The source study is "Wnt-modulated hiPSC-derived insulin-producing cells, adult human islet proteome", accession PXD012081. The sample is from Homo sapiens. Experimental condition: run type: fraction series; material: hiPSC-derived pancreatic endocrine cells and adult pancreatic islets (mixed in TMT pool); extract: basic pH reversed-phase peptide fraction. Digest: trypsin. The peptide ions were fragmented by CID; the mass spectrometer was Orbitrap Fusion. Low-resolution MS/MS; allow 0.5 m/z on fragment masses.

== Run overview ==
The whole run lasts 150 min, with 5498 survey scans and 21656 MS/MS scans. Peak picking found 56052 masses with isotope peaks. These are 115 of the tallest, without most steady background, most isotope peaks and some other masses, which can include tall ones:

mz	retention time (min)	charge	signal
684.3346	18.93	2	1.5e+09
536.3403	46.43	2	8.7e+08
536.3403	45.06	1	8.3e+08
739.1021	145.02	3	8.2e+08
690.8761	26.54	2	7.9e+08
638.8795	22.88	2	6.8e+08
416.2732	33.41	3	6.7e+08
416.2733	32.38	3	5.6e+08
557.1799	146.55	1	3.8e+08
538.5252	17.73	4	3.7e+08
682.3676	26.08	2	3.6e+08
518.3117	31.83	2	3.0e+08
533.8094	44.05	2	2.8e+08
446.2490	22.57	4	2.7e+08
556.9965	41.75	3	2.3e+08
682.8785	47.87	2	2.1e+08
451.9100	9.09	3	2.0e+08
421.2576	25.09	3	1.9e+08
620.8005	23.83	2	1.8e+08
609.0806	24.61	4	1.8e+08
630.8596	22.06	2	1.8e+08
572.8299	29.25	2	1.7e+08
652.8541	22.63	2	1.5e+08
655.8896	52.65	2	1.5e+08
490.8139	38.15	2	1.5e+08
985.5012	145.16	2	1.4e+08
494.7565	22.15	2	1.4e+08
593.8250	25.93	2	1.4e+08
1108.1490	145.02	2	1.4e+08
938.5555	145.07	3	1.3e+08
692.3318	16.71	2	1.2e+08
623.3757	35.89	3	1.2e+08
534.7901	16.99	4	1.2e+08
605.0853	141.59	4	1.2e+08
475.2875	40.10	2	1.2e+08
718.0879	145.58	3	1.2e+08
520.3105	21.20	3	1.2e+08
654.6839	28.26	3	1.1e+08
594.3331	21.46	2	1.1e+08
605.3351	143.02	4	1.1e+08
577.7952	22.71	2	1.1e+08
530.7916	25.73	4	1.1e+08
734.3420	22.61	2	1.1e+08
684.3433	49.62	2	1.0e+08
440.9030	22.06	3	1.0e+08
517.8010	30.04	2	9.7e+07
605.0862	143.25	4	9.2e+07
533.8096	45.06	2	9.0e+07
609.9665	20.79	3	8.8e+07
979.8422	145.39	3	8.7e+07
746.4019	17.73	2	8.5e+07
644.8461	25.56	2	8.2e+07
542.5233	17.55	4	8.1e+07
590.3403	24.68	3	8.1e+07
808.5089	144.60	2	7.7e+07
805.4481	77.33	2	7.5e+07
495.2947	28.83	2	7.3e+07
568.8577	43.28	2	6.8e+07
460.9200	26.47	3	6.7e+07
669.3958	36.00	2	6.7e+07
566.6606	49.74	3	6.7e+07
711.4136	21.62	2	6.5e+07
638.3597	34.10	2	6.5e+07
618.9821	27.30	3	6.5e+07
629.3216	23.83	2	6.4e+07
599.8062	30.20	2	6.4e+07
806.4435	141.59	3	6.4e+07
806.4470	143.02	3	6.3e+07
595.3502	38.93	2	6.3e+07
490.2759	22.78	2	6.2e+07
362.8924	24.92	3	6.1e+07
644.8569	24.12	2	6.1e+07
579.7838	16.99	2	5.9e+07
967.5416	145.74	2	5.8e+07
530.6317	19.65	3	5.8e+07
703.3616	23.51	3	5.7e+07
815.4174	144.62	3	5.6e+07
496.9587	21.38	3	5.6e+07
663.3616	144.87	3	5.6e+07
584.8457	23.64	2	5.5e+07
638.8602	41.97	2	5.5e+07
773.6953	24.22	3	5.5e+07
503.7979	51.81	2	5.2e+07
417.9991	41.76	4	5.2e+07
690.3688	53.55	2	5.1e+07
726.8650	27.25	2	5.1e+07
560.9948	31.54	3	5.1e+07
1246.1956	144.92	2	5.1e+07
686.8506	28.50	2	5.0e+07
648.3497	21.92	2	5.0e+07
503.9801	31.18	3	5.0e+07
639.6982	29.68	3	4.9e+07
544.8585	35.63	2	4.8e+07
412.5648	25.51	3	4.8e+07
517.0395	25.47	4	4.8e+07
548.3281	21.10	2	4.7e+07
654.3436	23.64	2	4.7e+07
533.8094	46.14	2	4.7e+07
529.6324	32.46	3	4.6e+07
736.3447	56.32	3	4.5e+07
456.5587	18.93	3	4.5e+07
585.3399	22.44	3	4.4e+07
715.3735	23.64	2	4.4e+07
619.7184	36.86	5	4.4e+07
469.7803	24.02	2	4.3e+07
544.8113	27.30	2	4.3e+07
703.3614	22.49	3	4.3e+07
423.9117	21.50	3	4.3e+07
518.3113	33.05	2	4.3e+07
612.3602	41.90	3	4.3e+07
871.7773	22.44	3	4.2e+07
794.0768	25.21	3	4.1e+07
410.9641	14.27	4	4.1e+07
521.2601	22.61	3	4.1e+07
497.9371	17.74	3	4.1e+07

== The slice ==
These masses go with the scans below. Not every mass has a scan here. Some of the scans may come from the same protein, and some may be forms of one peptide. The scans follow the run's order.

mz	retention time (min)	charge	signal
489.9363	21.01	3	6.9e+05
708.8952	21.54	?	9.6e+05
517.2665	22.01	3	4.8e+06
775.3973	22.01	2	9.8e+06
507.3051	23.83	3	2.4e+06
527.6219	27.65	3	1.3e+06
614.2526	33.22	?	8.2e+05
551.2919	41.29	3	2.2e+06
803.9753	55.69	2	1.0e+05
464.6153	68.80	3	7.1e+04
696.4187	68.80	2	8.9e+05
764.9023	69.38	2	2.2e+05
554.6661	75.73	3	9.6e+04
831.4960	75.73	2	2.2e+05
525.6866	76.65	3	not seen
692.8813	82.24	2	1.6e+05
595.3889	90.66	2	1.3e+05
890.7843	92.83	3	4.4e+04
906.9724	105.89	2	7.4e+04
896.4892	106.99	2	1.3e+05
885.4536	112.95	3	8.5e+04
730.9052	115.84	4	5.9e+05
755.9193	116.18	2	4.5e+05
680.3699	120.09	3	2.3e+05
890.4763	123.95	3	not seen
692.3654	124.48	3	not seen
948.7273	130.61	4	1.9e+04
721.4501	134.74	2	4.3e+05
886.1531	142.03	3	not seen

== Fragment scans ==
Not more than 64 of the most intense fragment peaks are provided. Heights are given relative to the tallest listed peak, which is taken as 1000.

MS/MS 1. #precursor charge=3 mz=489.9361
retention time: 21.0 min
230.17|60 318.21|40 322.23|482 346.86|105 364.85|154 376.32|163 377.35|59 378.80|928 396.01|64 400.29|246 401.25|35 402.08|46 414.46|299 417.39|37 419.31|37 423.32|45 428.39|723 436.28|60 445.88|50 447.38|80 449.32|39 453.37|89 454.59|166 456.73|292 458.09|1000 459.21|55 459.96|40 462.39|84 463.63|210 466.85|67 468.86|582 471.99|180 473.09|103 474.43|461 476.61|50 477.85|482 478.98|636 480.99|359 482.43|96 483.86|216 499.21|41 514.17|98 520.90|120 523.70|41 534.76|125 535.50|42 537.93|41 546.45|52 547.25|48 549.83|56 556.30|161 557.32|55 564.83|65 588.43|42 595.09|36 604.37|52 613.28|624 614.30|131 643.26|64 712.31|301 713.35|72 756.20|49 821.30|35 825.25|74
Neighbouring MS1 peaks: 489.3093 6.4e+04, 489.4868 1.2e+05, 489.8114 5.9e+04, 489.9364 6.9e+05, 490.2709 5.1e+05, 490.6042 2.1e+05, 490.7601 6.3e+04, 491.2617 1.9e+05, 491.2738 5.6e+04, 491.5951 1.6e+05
Matches:
* [+229.1629]-M[+15.9949]HELVGGVPQR	0.99
Assigned peaks:
- 322.23: b3++
- 364.85: y10+++
- 378.80: b4++
- 400.29: y3
- 401.25: y3 isotope
- 428.39: b5++
- 456.73: b6++
- 477.85: y9++
- 483.86: precursor-H2O+++
- 499.21: y4
- 514.17: b2
- 534.76: b8++
- 546.45: y10++
- 556.30: y5
- 557.32: y5 isotope
- 613.28: y6
- 614.30: y6 isotope
- 643.26: b3
- 712.31: y7
- 713.35: y7 isotope

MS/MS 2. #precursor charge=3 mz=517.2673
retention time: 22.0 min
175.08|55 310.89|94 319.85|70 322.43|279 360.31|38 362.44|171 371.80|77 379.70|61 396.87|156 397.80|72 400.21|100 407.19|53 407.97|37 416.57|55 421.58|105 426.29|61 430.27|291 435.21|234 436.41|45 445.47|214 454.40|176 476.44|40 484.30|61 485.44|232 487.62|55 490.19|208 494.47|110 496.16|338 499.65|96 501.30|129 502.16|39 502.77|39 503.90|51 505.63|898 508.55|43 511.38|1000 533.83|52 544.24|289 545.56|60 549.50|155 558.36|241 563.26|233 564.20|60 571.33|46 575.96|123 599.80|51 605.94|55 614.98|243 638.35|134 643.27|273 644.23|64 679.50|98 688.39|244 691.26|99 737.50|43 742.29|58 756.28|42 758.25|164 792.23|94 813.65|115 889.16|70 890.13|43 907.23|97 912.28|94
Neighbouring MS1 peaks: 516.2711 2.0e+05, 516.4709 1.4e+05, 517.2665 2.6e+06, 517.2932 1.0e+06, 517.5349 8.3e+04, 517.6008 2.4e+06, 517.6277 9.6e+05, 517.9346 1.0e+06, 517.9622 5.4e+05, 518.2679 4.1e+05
Matches:
* [+229.1629]-ADQVDTQQLM[+15.9949]R	0.99
Assigned peaks:
- 175.08: y1
- 379.70: b5++
- 396.87: y6++
- 430.27: b6++
- 435.21: y3
- 436.41: y3 isotope
- 454.40: y7++
- 485.44: b7-H2O++
- 494.47: b7++
- 503.90: y8++
- 511.38: precursor-H2O+++
- 544.24: b3
- 558.36: b8++
- 563.26: y4
- 564.20: y4 isotope
- 614.98: b9++
- 643.27: b4
- 644.23: b4 isotope
- 679.50: b10-H2O++
- 688.39: b10++
- 691.26: y5
- 758.25: b5
- 792.23: y6

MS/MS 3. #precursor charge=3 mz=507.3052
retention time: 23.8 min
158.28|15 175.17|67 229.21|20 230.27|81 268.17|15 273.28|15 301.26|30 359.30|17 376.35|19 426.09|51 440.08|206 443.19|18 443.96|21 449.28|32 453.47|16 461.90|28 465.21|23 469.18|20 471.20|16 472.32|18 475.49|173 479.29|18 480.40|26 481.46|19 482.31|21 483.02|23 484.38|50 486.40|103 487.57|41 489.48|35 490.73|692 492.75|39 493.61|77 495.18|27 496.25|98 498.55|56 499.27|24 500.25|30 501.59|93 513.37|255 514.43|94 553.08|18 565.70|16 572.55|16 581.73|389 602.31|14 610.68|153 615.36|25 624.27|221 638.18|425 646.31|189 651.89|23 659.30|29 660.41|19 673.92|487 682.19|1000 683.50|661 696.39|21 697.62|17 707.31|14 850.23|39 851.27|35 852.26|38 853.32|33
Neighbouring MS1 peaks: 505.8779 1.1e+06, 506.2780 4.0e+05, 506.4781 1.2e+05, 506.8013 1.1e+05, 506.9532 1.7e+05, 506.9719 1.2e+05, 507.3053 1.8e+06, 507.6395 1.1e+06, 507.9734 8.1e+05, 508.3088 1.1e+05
Matches:
* [+229.1629]-AGYK[+229.1629]EPGIAR	0.99
Assigned peaks:
- 175.17: y1
- 229.21: y2-NH3
- 301.26: b1
- 440.08: b4++
- 496.25: y5-NH3 or b5-NH3++
- 500.25: y7++
- 501.59: precursor-H2O+++
- 513.37: y5
- 514.43: y5 isotope
- 581.73: y8++ or b7++
- 610.68: y9++
- 624.27: y6-H2O
- 638.18: b8++

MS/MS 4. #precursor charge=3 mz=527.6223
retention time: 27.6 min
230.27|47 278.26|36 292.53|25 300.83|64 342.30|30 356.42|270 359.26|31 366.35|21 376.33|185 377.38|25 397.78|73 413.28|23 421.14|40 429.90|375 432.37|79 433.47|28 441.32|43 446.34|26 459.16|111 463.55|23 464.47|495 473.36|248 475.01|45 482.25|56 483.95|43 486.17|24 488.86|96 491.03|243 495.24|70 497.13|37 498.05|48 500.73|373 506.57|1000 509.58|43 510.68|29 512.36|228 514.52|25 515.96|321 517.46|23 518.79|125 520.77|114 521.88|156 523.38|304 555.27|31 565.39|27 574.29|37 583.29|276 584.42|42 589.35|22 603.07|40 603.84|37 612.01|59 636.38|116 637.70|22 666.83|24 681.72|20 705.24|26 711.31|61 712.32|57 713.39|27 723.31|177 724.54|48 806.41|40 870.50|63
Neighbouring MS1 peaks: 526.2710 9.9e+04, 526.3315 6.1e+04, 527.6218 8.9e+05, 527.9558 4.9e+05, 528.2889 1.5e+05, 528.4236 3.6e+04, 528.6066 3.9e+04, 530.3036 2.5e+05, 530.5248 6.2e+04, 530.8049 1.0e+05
Matches:
* [+229.1629]-ESHQM[+15.9949]SIFK[+229.1629]	0.99
Assigned peaks:
- 356.42: b4++
- 376.33: y1
- 377.38: y1 isotope
- 429.90: b5++
- 446.34: b2
- 464.47: b6-H2O++
- 473.36: b6++
- 520.77: b7-H2O++
- 521.88: precursor-H2O+++
- 523.38: y2
- 555.27: a3
- 583.29: b3
- 584.42: b3 isotope
- 636.38: y3
- 711.31: b4
- 723.31: y4
- 870.50: y5

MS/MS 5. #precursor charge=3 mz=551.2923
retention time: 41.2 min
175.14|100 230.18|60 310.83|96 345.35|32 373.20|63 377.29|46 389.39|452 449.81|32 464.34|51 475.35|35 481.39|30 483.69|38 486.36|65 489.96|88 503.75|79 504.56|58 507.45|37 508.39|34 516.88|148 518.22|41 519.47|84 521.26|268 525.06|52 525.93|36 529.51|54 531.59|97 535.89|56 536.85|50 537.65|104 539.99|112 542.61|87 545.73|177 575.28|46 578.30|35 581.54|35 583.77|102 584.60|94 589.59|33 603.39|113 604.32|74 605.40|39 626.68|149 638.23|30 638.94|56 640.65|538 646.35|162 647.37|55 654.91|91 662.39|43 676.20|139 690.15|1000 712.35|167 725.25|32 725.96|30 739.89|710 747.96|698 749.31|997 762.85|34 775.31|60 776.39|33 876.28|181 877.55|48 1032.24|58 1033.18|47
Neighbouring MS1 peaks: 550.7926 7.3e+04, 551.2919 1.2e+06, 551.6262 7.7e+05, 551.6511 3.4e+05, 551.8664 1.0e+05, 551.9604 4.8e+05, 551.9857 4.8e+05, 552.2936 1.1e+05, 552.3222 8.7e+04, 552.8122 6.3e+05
Matches:
* [+229.1629]-FSRPC[+57.0215]EC[+57.0215]LVVR	0.99
Assigned peaks:
- 175.14: y1
- 310.83: b3++
- 373.20: y3
- 377.29: b1
- 464.34: b2
- 486.36: y4
- 503.75: b6++
- 516.88: y8++
- 545.73: precursor-H2O+++
- 583.77: b7++
- 603.39: b3-NH3
- 638.23: y10++
- 640.65: b8++
- 646.35: y5
- 647.37: y5 isotope
- 690.15: b9++
- 775.31: y6
- 776.39: y6 isotope
- 877.55: b5

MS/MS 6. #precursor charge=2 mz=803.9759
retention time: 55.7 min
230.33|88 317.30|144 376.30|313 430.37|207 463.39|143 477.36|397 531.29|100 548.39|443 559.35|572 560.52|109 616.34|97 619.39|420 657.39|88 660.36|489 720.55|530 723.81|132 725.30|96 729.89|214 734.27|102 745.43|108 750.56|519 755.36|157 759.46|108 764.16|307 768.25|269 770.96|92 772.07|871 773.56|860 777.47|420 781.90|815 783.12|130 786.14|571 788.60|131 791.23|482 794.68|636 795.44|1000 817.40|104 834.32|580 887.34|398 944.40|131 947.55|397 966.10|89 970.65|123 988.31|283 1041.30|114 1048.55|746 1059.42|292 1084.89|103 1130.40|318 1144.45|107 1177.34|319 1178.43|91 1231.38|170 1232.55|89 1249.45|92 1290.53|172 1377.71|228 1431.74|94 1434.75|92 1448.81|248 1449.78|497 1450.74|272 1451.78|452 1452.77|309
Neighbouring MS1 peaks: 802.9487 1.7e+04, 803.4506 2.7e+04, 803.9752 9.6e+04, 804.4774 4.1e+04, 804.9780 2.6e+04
Matches:
* [+229.1629]-SLETLNTAATK[+229.1629]	0.99
Assigned peaks:
- 317.30: b1
- 376.30: y1
- 430.37: b2
- 477.36: y2
- 531.29: a3 or y3-NH3
- 548.39: y3
- 559.35: b3
- 560.52: b3 isotope
- 619.39: y4
- 660.36: b4
- 720.55: y5
- 745.43: a5
- 755.36: b5-H2O
- 773.56: b5
- 794.68: precursor-H2O++
- 817.40: y6-NH3
- 834.32: y6
- 887.34: b6
- 947.55: y7
- 970.65: b7-H2O
- 988.31: b7
- 1048.55: y8
- 1059.42: b8
- 1130.40: b9
- 1290.53: y10

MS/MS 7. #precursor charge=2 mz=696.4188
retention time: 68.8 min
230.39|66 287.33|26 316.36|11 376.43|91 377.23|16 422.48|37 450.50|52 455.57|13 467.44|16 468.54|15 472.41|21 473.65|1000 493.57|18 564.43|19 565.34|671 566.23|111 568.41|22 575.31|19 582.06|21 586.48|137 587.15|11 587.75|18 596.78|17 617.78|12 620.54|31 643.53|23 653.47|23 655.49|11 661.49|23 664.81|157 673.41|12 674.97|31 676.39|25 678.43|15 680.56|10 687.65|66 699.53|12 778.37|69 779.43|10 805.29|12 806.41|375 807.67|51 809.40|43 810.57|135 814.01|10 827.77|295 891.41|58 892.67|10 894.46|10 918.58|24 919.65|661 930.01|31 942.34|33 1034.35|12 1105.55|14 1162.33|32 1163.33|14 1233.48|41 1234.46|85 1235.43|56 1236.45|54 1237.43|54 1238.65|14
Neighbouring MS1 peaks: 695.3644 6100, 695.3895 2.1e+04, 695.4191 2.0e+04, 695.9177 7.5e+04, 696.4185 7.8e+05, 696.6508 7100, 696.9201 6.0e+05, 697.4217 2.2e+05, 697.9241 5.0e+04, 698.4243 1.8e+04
Matches:
* [+229.1629]-GYDQIIPK[+229.1629]	0.99
Assigned peaks:
- 287.33: b1
- 376.43: y1
- 377.23: y1 isotope
- 422.48: a2
- 450.50: b2
- 473.65: y2
- 565.34: b3
- 566.23: b3 isotope
- 568.41: y3-H2O
- 586.48: y3
- 676.39: b4-NH3
- 687.65: precursor-H2O++
- 806.41: b5
- 810.57: y5-NH3
- 827.77: y5
- 919.65: b6

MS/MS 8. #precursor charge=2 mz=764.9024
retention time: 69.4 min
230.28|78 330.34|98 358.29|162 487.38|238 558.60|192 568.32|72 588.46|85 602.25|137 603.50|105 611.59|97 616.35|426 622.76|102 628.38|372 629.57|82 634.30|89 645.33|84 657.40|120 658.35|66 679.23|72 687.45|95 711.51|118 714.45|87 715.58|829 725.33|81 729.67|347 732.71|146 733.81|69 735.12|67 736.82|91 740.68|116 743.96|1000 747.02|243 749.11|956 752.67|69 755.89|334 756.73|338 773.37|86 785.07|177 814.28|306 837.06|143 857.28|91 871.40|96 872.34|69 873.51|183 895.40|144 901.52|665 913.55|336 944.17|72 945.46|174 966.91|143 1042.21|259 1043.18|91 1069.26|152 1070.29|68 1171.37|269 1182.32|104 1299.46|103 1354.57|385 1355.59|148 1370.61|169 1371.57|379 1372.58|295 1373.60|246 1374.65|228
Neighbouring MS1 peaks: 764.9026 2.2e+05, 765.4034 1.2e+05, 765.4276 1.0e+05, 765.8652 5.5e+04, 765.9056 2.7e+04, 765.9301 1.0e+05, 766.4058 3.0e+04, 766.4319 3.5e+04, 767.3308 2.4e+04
Matches:
* [+229.1629]-QEEVWPALGDR	0.99
Assigned peaks:
- 330.34: a1
- 358.29: b1
- 487.38: b2
- 588.46: a3
- 616.35: b3
- 628.38: y6
- 629.57: y6 isotope
- 687.45: a4
- 715.58: b4
- 755.89: precursor-H2O++
- 756.73: precursor-NH3++
- 814.28: y7
- 873.51: a5
- 901.52: b5
- 913.55: y8
- 1171.37: y10
- 1354.57: b10
- 1355.59: b10 isotope

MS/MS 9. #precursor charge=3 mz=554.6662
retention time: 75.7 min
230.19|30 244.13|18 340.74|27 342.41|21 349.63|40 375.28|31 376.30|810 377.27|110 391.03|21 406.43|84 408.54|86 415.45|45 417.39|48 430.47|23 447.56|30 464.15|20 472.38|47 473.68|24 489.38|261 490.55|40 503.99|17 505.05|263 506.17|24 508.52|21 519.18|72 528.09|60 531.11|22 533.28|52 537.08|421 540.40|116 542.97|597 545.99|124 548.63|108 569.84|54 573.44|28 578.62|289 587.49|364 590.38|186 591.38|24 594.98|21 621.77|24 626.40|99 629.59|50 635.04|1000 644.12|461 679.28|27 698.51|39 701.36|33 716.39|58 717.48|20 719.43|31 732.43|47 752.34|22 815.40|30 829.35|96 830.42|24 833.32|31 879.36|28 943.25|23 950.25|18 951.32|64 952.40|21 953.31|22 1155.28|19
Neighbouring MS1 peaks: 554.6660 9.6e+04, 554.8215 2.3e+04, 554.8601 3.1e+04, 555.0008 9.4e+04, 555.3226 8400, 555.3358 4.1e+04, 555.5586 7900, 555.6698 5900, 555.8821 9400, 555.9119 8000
Matches:
* [+229.1629]-AQLSSLNETIK[+229.1629]	0.99
Assigned peaks:
- 376.30: y1
- 377.27: y1 isotope
- 406.43: b6-H2O++
- 415.45: b6++
- 417.39: y5++
- 489.38: y2
- 490.55: y2 isotope
- 537.08: b8++
- 548.63: precursor-H2O+++
- 578.62: b9-H2O++
- 587.49: b9++
- 590.38: y3
- 591.38: y3 isotope
- 635.04: b10-H2O++
- 644.12: b10++
- 716.39: b5
- 717.48: b5 isotope
- 719.43: y4
- 829.35: b6
- 830.42: b6 isotope

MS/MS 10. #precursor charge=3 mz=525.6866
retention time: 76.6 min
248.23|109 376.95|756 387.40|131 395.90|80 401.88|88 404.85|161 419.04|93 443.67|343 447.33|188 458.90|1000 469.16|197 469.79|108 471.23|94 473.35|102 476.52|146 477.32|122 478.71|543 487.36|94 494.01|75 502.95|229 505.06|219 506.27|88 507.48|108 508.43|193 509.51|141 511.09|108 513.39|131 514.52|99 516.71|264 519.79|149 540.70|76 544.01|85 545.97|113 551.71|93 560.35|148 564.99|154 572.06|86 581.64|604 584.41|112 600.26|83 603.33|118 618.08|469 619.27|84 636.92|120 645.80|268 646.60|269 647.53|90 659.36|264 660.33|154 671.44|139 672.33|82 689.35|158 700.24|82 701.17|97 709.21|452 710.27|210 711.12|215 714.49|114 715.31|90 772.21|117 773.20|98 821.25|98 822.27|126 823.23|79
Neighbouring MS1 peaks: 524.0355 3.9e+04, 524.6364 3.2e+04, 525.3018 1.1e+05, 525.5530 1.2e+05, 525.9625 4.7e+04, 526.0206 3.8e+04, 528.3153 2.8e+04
Matches:
* [+229.1629]-K[+229.1629]ITDVLAK[+229.1629]	0.98
Assigned peaks:
- 447.33: y2
- 458.90: b4++
- 508.43: b5++
- 560.35: y3
- 564.99: b6++
- 600.26: b7++
- 659.36: y4

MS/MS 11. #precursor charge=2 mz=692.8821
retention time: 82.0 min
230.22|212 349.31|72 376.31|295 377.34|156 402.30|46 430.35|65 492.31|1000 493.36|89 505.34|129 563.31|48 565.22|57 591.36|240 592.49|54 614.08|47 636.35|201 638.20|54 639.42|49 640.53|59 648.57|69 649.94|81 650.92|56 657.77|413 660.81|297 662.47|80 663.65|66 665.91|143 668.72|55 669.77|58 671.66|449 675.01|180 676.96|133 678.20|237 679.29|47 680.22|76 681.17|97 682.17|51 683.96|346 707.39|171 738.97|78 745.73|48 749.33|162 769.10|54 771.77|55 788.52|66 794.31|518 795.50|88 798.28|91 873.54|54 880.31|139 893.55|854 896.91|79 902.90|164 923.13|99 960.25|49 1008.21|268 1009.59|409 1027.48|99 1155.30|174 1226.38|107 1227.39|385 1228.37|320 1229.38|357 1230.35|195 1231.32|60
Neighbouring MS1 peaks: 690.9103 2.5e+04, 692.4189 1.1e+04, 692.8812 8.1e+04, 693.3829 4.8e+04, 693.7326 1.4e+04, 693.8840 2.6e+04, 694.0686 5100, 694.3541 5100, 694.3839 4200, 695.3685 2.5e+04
Matches:
* [+229.1629]-FDVSAMEK[+229.1629]	0.99
Assigned peaks:
- 349.31: a1
- 376.31: y1
- 492.31: b2
- 493.36: b2 isotope
- 505.34: y2
- 563.31: a3
- 591.36: b3
- 592.49: b3 isotope
- 636.35: y3
- 678.20: b4
- 679.29: b4 isotope
- 683.96: precursor-H2O++
- 707.39: y4
- 749.33: b5
- 794.31: y5
- 795.50: y5 isotope
- 880.31: b6
- 893.55: y6
- 1009.59: b7

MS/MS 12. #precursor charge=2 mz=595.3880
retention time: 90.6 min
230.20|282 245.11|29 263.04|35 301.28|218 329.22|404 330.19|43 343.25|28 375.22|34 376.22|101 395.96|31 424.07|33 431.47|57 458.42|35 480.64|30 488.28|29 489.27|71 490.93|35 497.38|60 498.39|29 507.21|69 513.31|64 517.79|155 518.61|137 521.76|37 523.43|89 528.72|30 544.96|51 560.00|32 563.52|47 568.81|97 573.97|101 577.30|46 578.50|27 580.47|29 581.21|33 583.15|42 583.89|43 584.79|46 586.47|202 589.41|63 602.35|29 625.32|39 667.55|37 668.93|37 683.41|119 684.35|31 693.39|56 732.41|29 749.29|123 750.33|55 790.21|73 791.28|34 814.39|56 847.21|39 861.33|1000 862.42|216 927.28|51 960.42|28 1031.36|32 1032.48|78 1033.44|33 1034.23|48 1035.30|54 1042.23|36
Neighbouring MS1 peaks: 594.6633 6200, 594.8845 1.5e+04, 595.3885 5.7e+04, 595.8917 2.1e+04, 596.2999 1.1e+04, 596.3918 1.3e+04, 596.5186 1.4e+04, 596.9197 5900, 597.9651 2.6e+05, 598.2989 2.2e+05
Matches:
* [+229.1629]-VPAGIFK[+229.1629]	0.75
Assigned peaks:
- 301.28: a1
- 329.22: b1
- 376.22: y1
- 497.38: b3
- 523.43: y2
- 586.47: precursor-H2O++
- 667.55: b5
- 693.39: y4
- 814.39: b6
- 861.33: y6
- 862.42: y6 isotope

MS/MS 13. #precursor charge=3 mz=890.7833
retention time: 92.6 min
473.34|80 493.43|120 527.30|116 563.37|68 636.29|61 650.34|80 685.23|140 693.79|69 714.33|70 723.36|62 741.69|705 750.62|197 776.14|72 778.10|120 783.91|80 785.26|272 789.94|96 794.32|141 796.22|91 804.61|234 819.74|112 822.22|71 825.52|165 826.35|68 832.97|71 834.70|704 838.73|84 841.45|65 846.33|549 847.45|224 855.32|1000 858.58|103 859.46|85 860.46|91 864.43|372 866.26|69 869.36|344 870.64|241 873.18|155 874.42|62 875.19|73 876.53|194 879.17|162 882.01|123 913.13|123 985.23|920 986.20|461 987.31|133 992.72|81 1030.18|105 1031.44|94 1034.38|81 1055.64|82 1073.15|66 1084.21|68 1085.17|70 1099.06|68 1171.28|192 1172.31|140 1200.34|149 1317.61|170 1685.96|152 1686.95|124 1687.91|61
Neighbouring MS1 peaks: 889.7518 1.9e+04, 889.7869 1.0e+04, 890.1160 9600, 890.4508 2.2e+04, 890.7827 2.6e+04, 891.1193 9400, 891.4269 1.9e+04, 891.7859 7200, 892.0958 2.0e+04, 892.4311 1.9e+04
Matches:
* [+229.1629]-SM[+15.9949]VSPVPSPTGTISVPNSC[+57.0215]PASPR	0.90
Assigned peaks:
- 493.43: y9++
- 527.30: y5
- 563.37: b3
- 650.34: b4
- 741.69: b13-H2O++
- 750.62: b13++
- 794.32: b14++
- 834.70: b15-H2O++
- 846.33: b6
- 847.45: b6 isotope
- 855.32: y17-H2O++
- 864.43: y17++
- 913.13: y18++
- 985.23: y9
- 986.20: y9 isotope
- 992.72: b18++
- 1084.21: y10
- 1171.28: y11
- 1172.31: y11 isotope
- 1685.96: b15
- 1686.95: b15 isotope

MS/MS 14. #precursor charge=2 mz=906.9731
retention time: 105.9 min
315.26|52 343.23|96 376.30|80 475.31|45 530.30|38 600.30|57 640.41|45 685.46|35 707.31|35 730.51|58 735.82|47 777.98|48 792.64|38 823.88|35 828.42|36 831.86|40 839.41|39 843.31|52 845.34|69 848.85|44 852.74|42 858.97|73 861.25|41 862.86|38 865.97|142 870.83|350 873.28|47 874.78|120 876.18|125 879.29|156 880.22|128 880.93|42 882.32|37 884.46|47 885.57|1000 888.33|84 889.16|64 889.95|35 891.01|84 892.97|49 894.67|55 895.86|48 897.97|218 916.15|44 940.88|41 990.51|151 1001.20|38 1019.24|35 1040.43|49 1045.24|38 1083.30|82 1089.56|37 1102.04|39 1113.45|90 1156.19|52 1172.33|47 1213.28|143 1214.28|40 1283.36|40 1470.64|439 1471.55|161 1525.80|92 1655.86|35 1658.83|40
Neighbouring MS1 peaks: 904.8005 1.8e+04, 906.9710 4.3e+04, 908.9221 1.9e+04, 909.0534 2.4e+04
Matches:
* [+229.1629]-LPC[+57.0215]PAEGEAELELR	0.99
Assigned peaks:
- 315.26: a1
- 343.23: b1
- 530.30: y4
- 600.30: b3
- 730.51: y6
- 735.82: y13++
- 879.29: b6-H2O
- 897.97: precursor-H2O++
- 1083.30: b8
- 1213.28: y11
- 1214.28: y11 isotope
- 1470.64: y13
- 1471.55: y13 isotope
- 1525.80: b12

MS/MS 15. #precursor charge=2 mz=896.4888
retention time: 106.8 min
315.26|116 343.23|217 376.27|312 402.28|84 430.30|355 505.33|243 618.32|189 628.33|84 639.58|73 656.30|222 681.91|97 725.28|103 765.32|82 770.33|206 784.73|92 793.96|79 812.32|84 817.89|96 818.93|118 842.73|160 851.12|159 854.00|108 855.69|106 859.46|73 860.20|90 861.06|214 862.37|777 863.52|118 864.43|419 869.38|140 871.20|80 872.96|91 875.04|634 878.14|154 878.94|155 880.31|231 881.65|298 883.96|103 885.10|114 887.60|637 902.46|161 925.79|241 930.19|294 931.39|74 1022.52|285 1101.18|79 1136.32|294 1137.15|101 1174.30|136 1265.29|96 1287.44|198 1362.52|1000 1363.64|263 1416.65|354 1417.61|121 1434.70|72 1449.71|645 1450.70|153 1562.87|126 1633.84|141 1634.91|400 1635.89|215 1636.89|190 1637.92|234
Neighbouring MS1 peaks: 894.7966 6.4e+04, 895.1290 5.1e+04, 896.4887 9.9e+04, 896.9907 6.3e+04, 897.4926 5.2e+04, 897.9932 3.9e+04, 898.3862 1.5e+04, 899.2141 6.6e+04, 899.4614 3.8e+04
Matches:
* [+229.1629]-LSPENC[+57.0215]PFLEK[+229.1629]	0.99
Assigned peaks:
- 315.26: a1
- 343.23: b1
- 376.27: y1
- 402.28: a2
- 430.30: b2
- 505.33: y2
- 618.32: y3
- 628.33: a4
- 656.30: b4
- 681.91: y9++
- 725.28: y10++
- 765.32: y4
- 770.33: b5
- 862.37: y5
- 863.52: y5 isotope
- 887.60: precursor-H2O++
- 1022.52: y6
- 1136.32: y7
- 1137.15: y7 isotope
- 1287.44: b9
- 1362.52: y9
- 1363.64: y9 isotope
- 1416.65: b10
- 1417.61: b10 isotope
- 1449.71: y10
- 1450.70: y10 isotope

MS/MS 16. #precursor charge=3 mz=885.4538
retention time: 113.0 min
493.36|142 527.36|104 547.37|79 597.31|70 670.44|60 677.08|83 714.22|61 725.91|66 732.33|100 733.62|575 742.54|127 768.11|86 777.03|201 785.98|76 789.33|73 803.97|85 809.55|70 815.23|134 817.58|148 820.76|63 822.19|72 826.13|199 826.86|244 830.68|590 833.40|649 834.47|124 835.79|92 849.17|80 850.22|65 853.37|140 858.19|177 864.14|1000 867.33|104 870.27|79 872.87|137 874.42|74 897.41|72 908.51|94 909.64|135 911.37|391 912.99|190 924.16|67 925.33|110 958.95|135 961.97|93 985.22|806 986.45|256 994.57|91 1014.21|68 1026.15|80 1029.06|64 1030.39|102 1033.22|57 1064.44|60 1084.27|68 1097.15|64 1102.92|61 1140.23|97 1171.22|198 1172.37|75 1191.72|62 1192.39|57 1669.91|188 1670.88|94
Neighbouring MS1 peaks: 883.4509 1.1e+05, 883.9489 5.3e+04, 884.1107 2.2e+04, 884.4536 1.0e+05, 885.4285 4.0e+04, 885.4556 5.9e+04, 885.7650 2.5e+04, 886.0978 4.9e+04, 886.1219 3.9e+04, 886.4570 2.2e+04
Against scan 13, this peptide measures about 15.99 Da lighter. Shared peaks include scan 13's y5, y9, y9++, y10, y11, y17++ and y18++. Shifted by that mass, divided by the ion's charge: scan 13's b3 to 547.37, b13++ to 742.54, b14++ to 785.98, b15 to 1669.91.
Matches:
* [+229.1629]-SMVSPVPSPTGTISVPNSC[+57.0215]PASPR	0.90
Assigned peaks:
- 493.36: y9++
- 527.36: y5
- 547.37: b3
- 733.62: b13-H2O++
- 742.54: b13++
- 777.03: b14-H2O++
- 785.98: b14++
- 820.76: y16++
- 835.79: b15++
- 864.14: y17++
- 870.27: y8-H2O
- 912.99: y18++
- 985.22: y9
- 1064.44: b19++
- 1084.27: y10
- 1171.22: y11
- 1172.37: y11 isotope
- 1669.91: b15
- 1670.88: b15 isotope

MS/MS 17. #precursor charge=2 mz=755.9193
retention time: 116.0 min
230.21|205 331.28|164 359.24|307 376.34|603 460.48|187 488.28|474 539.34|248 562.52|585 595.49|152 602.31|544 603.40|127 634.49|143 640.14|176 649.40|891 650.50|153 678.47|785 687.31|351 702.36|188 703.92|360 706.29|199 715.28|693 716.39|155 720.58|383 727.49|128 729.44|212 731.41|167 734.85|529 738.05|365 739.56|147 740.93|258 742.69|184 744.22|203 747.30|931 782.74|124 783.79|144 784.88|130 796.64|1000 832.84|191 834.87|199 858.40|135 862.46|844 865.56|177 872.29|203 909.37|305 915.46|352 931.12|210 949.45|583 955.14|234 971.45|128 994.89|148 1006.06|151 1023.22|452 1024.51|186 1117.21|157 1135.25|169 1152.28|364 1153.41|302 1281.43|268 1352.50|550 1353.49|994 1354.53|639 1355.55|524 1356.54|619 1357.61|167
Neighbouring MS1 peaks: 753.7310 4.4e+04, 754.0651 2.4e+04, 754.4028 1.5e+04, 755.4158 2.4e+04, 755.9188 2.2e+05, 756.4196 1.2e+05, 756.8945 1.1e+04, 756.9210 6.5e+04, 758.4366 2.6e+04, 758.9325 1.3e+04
Matches:
* [+229.1629]-EENLFSWK[+229.1629]	0.99
Assigned peaks:
- 331.28: a1
- 359.24: b1
- 376.34: y1
- 488.28: b2
- 562.52: y2
- 602.31: b3
- 603.40: b3 isotope
- 649.40: y3
- 650.50: y3 isotope
- 715.28: b4
- 716.39: b4 isotope
- 747.30: precursor-H2O++
- 796.64: y4
- 862.46: b5
- 909.37: y5
- 949.45: b6

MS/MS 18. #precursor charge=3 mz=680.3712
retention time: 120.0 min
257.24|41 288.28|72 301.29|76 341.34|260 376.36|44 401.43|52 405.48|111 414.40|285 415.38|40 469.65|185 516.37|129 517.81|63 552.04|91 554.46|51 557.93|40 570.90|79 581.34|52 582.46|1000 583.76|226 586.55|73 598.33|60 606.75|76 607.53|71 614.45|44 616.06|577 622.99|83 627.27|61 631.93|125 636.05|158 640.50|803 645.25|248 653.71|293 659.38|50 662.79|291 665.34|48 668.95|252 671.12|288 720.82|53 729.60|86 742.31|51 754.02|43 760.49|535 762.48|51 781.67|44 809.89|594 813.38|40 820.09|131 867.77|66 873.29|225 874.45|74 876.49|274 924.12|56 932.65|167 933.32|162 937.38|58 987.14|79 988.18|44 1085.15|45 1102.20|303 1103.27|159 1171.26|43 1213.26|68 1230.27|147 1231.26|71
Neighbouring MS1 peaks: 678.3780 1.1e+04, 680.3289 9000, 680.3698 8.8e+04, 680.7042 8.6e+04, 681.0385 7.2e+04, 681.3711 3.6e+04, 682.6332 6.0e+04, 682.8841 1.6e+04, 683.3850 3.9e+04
Matches:
* [+229.1629]-ALPAVQQNN[+0.9840]LDEDLIR	0.55
* [+229.1629]-ALPAVQQN[+0.9840]NLDEDLIR	0.40
The fragments leave the site open.
Assigned peaks for the leading candidate:
- 288.28: y2
- 301.29: b1
- 341.34: b5++
- 401.43: y3
- 405.48: b6++
- 414.40: b2
- 415.38: b2 isotope
- 516.37: y4
- 552.04: y9++
- 554.46: a4
- 582.46: b4
- 583.76: b9++
- 616.06: y10++
- 640.50: b10++
- 645.25: y5
- 671.12: y11-H2O++
- 729.60: y12++
- 760.49: y6
- 762.48: b12++
- 813.38: y14++
- 820.09: b13++
- 873.29: y7
- 874.45: y7 isotope
- 876.49: b14++
- 924.12: b15-H2O++
- 933.32: b15++

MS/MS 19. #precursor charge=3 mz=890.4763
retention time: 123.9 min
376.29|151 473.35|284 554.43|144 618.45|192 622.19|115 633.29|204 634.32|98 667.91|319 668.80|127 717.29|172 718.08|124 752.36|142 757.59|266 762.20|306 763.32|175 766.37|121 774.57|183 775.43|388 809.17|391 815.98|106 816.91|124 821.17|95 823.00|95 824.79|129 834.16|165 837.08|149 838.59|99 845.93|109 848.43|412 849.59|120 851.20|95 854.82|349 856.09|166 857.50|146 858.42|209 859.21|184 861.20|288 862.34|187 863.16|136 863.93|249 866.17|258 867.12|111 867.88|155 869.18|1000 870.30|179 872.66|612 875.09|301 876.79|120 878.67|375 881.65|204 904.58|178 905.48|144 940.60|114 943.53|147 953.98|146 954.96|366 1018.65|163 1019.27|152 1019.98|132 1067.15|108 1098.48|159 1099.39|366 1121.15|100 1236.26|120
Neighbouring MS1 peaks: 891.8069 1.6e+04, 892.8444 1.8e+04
Matches:
* [+229.1629]-NVQALTHNQVVDM[+15.9949]LVEC[+57.0215]PK[+229.1629]	0.99
Assigned peaks:
- 376.29: y1
- 473.35: y2
- 554.43: b8++
- 618.45: b9++
- 633.29: y3
- 634.32: y3 isotope
- 667.91: b10++
- 717.29: b11++
- 762.20: y4
- 763.32: y4 isotope
- 848.43: b13++
- 861.20: y5
- 862.34: y5 isotope
- 954.96: b15++
- 1019.27: b16++
- 1099.39: b17++

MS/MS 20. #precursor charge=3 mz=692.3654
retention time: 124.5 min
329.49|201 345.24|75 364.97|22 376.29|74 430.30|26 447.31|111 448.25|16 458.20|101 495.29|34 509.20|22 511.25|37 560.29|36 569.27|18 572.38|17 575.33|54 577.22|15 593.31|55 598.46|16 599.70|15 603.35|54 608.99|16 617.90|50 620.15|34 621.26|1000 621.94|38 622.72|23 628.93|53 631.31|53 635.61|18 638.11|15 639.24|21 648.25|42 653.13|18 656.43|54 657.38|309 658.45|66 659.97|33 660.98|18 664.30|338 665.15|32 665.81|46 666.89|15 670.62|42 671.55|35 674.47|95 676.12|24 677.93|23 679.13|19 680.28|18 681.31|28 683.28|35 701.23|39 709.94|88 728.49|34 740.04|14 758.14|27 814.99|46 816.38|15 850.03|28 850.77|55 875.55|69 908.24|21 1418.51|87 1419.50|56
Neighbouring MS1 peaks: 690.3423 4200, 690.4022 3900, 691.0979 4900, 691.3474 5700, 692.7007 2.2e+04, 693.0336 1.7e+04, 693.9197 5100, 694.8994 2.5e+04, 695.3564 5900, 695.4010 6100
Matches: unidentified

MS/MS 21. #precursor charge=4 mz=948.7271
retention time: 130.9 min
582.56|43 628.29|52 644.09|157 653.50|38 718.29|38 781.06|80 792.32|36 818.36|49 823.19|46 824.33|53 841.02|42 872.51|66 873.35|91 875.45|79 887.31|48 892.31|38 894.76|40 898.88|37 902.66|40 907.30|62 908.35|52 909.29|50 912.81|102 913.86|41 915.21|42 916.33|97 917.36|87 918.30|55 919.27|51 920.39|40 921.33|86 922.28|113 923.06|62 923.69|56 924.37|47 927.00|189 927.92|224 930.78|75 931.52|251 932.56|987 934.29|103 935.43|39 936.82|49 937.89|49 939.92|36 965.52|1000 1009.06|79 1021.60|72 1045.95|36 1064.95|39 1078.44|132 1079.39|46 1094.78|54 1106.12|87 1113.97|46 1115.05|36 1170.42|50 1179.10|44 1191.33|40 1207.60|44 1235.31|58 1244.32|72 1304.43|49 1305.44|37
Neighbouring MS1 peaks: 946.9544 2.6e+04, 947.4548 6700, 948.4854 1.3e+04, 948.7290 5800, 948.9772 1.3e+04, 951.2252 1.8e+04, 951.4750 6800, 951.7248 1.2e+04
Matches:
* [+229.1629]-NVGNNSFNDIMEANLPSPSPK[+229.1629]PTPSSDM[+15.9949]TVR isolated at M+1	0.70
* [+229.1629]-NVGNNSFNDIMEANLPSPSPK[+229.1629]PTP[+15.9949]SSDMTVR isolated at M+1	0.10
* [+229.1629]-NVGNNSFNDIMEANLPSPSPK[+229.1629]P[+15.9949]TPSSDMTVR isolated at M+1	0.05
The fragments leave the site open.
Assigned peaks for the leading candidate:
- 644.09: y16+++ or b10-H2O++
- 781.06: y12++
- 873.35: y14++
- 916.33: y15++
- 1021.60: y17++
- 1078.44: y18++
- 1244.32: y21++

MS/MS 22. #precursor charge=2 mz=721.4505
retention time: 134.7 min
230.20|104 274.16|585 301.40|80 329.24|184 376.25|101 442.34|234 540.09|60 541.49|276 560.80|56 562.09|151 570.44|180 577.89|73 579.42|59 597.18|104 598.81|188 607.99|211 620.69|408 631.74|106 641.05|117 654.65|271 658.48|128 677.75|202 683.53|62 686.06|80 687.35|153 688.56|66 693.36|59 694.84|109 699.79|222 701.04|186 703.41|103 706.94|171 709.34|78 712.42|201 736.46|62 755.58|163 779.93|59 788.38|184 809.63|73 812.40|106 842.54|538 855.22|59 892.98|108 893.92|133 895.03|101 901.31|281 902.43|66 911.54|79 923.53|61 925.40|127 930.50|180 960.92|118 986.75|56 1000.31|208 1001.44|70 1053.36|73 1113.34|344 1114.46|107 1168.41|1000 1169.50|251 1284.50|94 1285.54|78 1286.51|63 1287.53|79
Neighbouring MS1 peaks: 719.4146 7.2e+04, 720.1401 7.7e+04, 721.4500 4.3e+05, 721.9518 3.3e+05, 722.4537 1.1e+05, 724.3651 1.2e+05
Matches:
* [+229.1629]-VLVLTGLQDVR	0.99
Assigned peaks:
- 274.16: y2
- 301.40: a1
- 329.24: b1
- 442.34: b2
- 541.49: b3
- 654.65: b4
- 687.35: y6
- 712.42: precursor-H2O++
- 755.58: b5
- 788.38: y7
- 812.40: b6
- 901.31: y8
- 902.43: y8 isotope
- 925.40: b7
- 1000.31: y9
- 1001.44: y9 isotope
- 1113.34: y10
- 1114.46: y10 isotope
- 1168.41: b9
- 1169.50: b9 isotope

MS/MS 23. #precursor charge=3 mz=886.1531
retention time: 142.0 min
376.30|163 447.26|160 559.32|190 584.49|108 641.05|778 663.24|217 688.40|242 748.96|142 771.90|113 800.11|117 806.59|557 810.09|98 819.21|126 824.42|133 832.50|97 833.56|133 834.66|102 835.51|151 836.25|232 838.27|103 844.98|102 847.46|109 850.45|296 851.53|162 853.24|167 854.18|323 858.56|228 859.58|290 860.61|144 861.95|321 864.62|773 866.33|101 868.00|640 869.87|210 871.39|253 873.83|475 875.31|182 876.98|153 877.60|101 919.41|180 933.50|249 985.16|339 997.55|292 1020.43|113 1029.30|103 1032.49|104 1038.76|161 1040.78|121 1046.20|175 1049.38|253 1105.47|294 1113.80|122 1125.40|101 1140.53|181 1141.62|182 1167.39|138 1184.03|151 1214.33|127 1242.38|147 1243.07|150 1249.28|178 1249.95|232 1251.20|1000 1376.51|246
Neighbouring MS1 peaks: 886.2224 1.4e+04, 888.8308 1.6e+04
Matches:
* [+229.1629]-SLEEMNINTDIFK[+229.1629]SEAK[+229.1629]	0.99
Assigned peaks:
- 376.30: y1
- 447.26: y2
- 559.32: b3
- 584.49: y6++
- 641.05: y7++
- 663.24: y4
- 688.40: b4
- 748.96: y9++
- 810.09: b12-H2O++
- 819.21: b12++ or b5
- 919.41: y12++
- 933.50: b6
- 985.16: y13++
- 997.55: b13++
- 1376.51: b10

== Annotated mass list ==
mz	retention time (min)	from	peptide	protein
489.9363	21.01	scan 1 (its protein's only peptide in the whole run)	[+229.1629]-M[+15.9949]HELVGGVPQR	FAM151A (rests on one peptide)
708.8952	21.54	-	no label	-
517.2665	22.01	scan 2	[+229.1629]-ADQVDTQQLM[+15.9949]R	EHD4
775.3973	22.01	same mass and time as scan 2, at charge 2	[+229.1629]-ADQVDTQQLM[+15.9949]R	EHD4
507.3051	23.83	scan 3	[+229.1629]-AGYK[+229.1629]EPGIAR	SLIT3
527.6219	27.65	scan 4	[+229.1629]-ESHQM[+15.9949]SIFK[+229.1629]	MYO5B
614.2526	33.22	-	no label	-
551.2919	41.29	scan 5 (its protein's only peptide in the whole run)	[+229.1629]-FSRPC[+57.0215]EC[+57.0215]LVVR	KCTD1 (rests on one peptide)
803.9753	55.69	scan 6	[+229.1629]-SLETLNTAATK[+229.1629]	SPG11
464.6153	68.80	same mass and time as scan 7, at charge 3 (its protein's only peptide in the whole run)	[+229.1629]-GYDQIIPK[+229.1629]	POGLUT1 (rests on one peptide)
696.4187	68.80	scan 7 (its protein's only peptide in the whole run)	[+229.1629]-GYDQIIPK[+229.1629]	POGLUT1 (rests on one peptide)
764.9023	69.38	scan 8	[+229.1629]-QEEVWPALGDR	HTT
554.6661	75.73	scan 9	[+229.1629]-AQLSSLNETIK[+229.1629]	SPG11
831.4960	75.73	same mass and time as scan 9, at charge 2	[+229.1629]-AQLSSLNETIK[+229.1629]	SPG11
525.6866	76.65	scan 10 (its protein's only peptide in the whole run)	[+229.1629]-K[+229.1629]ITDVLAK[+229.1629]	CMSS1 (rests on one peptide)
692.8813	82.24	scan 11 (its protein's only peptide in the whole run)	[+229.1629]-FDVSAMEK[+229.1629]	TGFB2 (rests on one peptide)
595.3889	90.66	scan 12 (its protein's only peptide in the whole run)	[+229.1629]-VPAGIFK[+229.1629] (uncertain)	MFSD9, if the peptide is right (rests on one peptide)
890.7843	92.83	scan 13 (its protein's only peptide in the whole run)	[+229.1629]-SM[+15.9949]VSPVPSPTGTISVPNSC[+57.0215]PASPR	FOXK1 (rests on one peptide)
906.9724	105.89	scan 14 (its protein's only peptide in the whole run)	[+229.1629]-LPC[+57.0215]PAEGEAELELR	MICAL3 (rests on one peptide)
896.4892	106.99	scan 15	[+229.1629]-LSPENC[+57.0215]PFLEK[+229.1629]	SPG11
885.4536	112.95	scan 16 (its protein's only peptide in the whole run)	[+229.1629]-SMVSPVPSPTGTISVPNSC[+57.0215]PASPR	FOXK1 (rests on one peptide)
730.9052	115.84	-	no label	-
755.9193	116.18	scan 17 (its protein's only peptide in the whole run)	[+229.1629]-EENLFSWK[+229.1629]	COIL (rests on one peptide)
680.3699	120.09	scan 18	[+229.1629]-ALPAVQQNN[+0.9840]LDEDLIR (site uncertain)	UBA1
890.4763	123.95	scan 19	[+229.1629]-NVQALTHNQVVDM[+15.9949]LVEC[+57.0215]PK[+229.1629]	MAGI1
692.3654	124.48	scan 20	no label	-
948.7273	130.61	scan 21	[+229.1629]-NVGNNSFNDIMEANLPSPSPK[+229.1629]PTPSSDM[+15.9949]TVR isolated at M+1 (site uncertain)	ASAP1
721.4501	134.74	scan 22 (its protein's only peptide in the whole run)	[+229.1629]-VLVLTGLQDVR	RGP1 (rests on one peptide)
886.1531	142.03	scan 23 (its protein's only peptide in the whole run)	[+229.1629]-SLEEMNINTDIFK[+229.1629]SEAK[+229.1629]	IKBIP (rests on one peptide)

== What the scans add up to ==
- Scans 6, 9 and 15: 3 peptides of Spatacsin (SPG11, Q96JI7). These scans cover residues 340-350, 1014-1024 and 1578-1588 of its 2443 residues.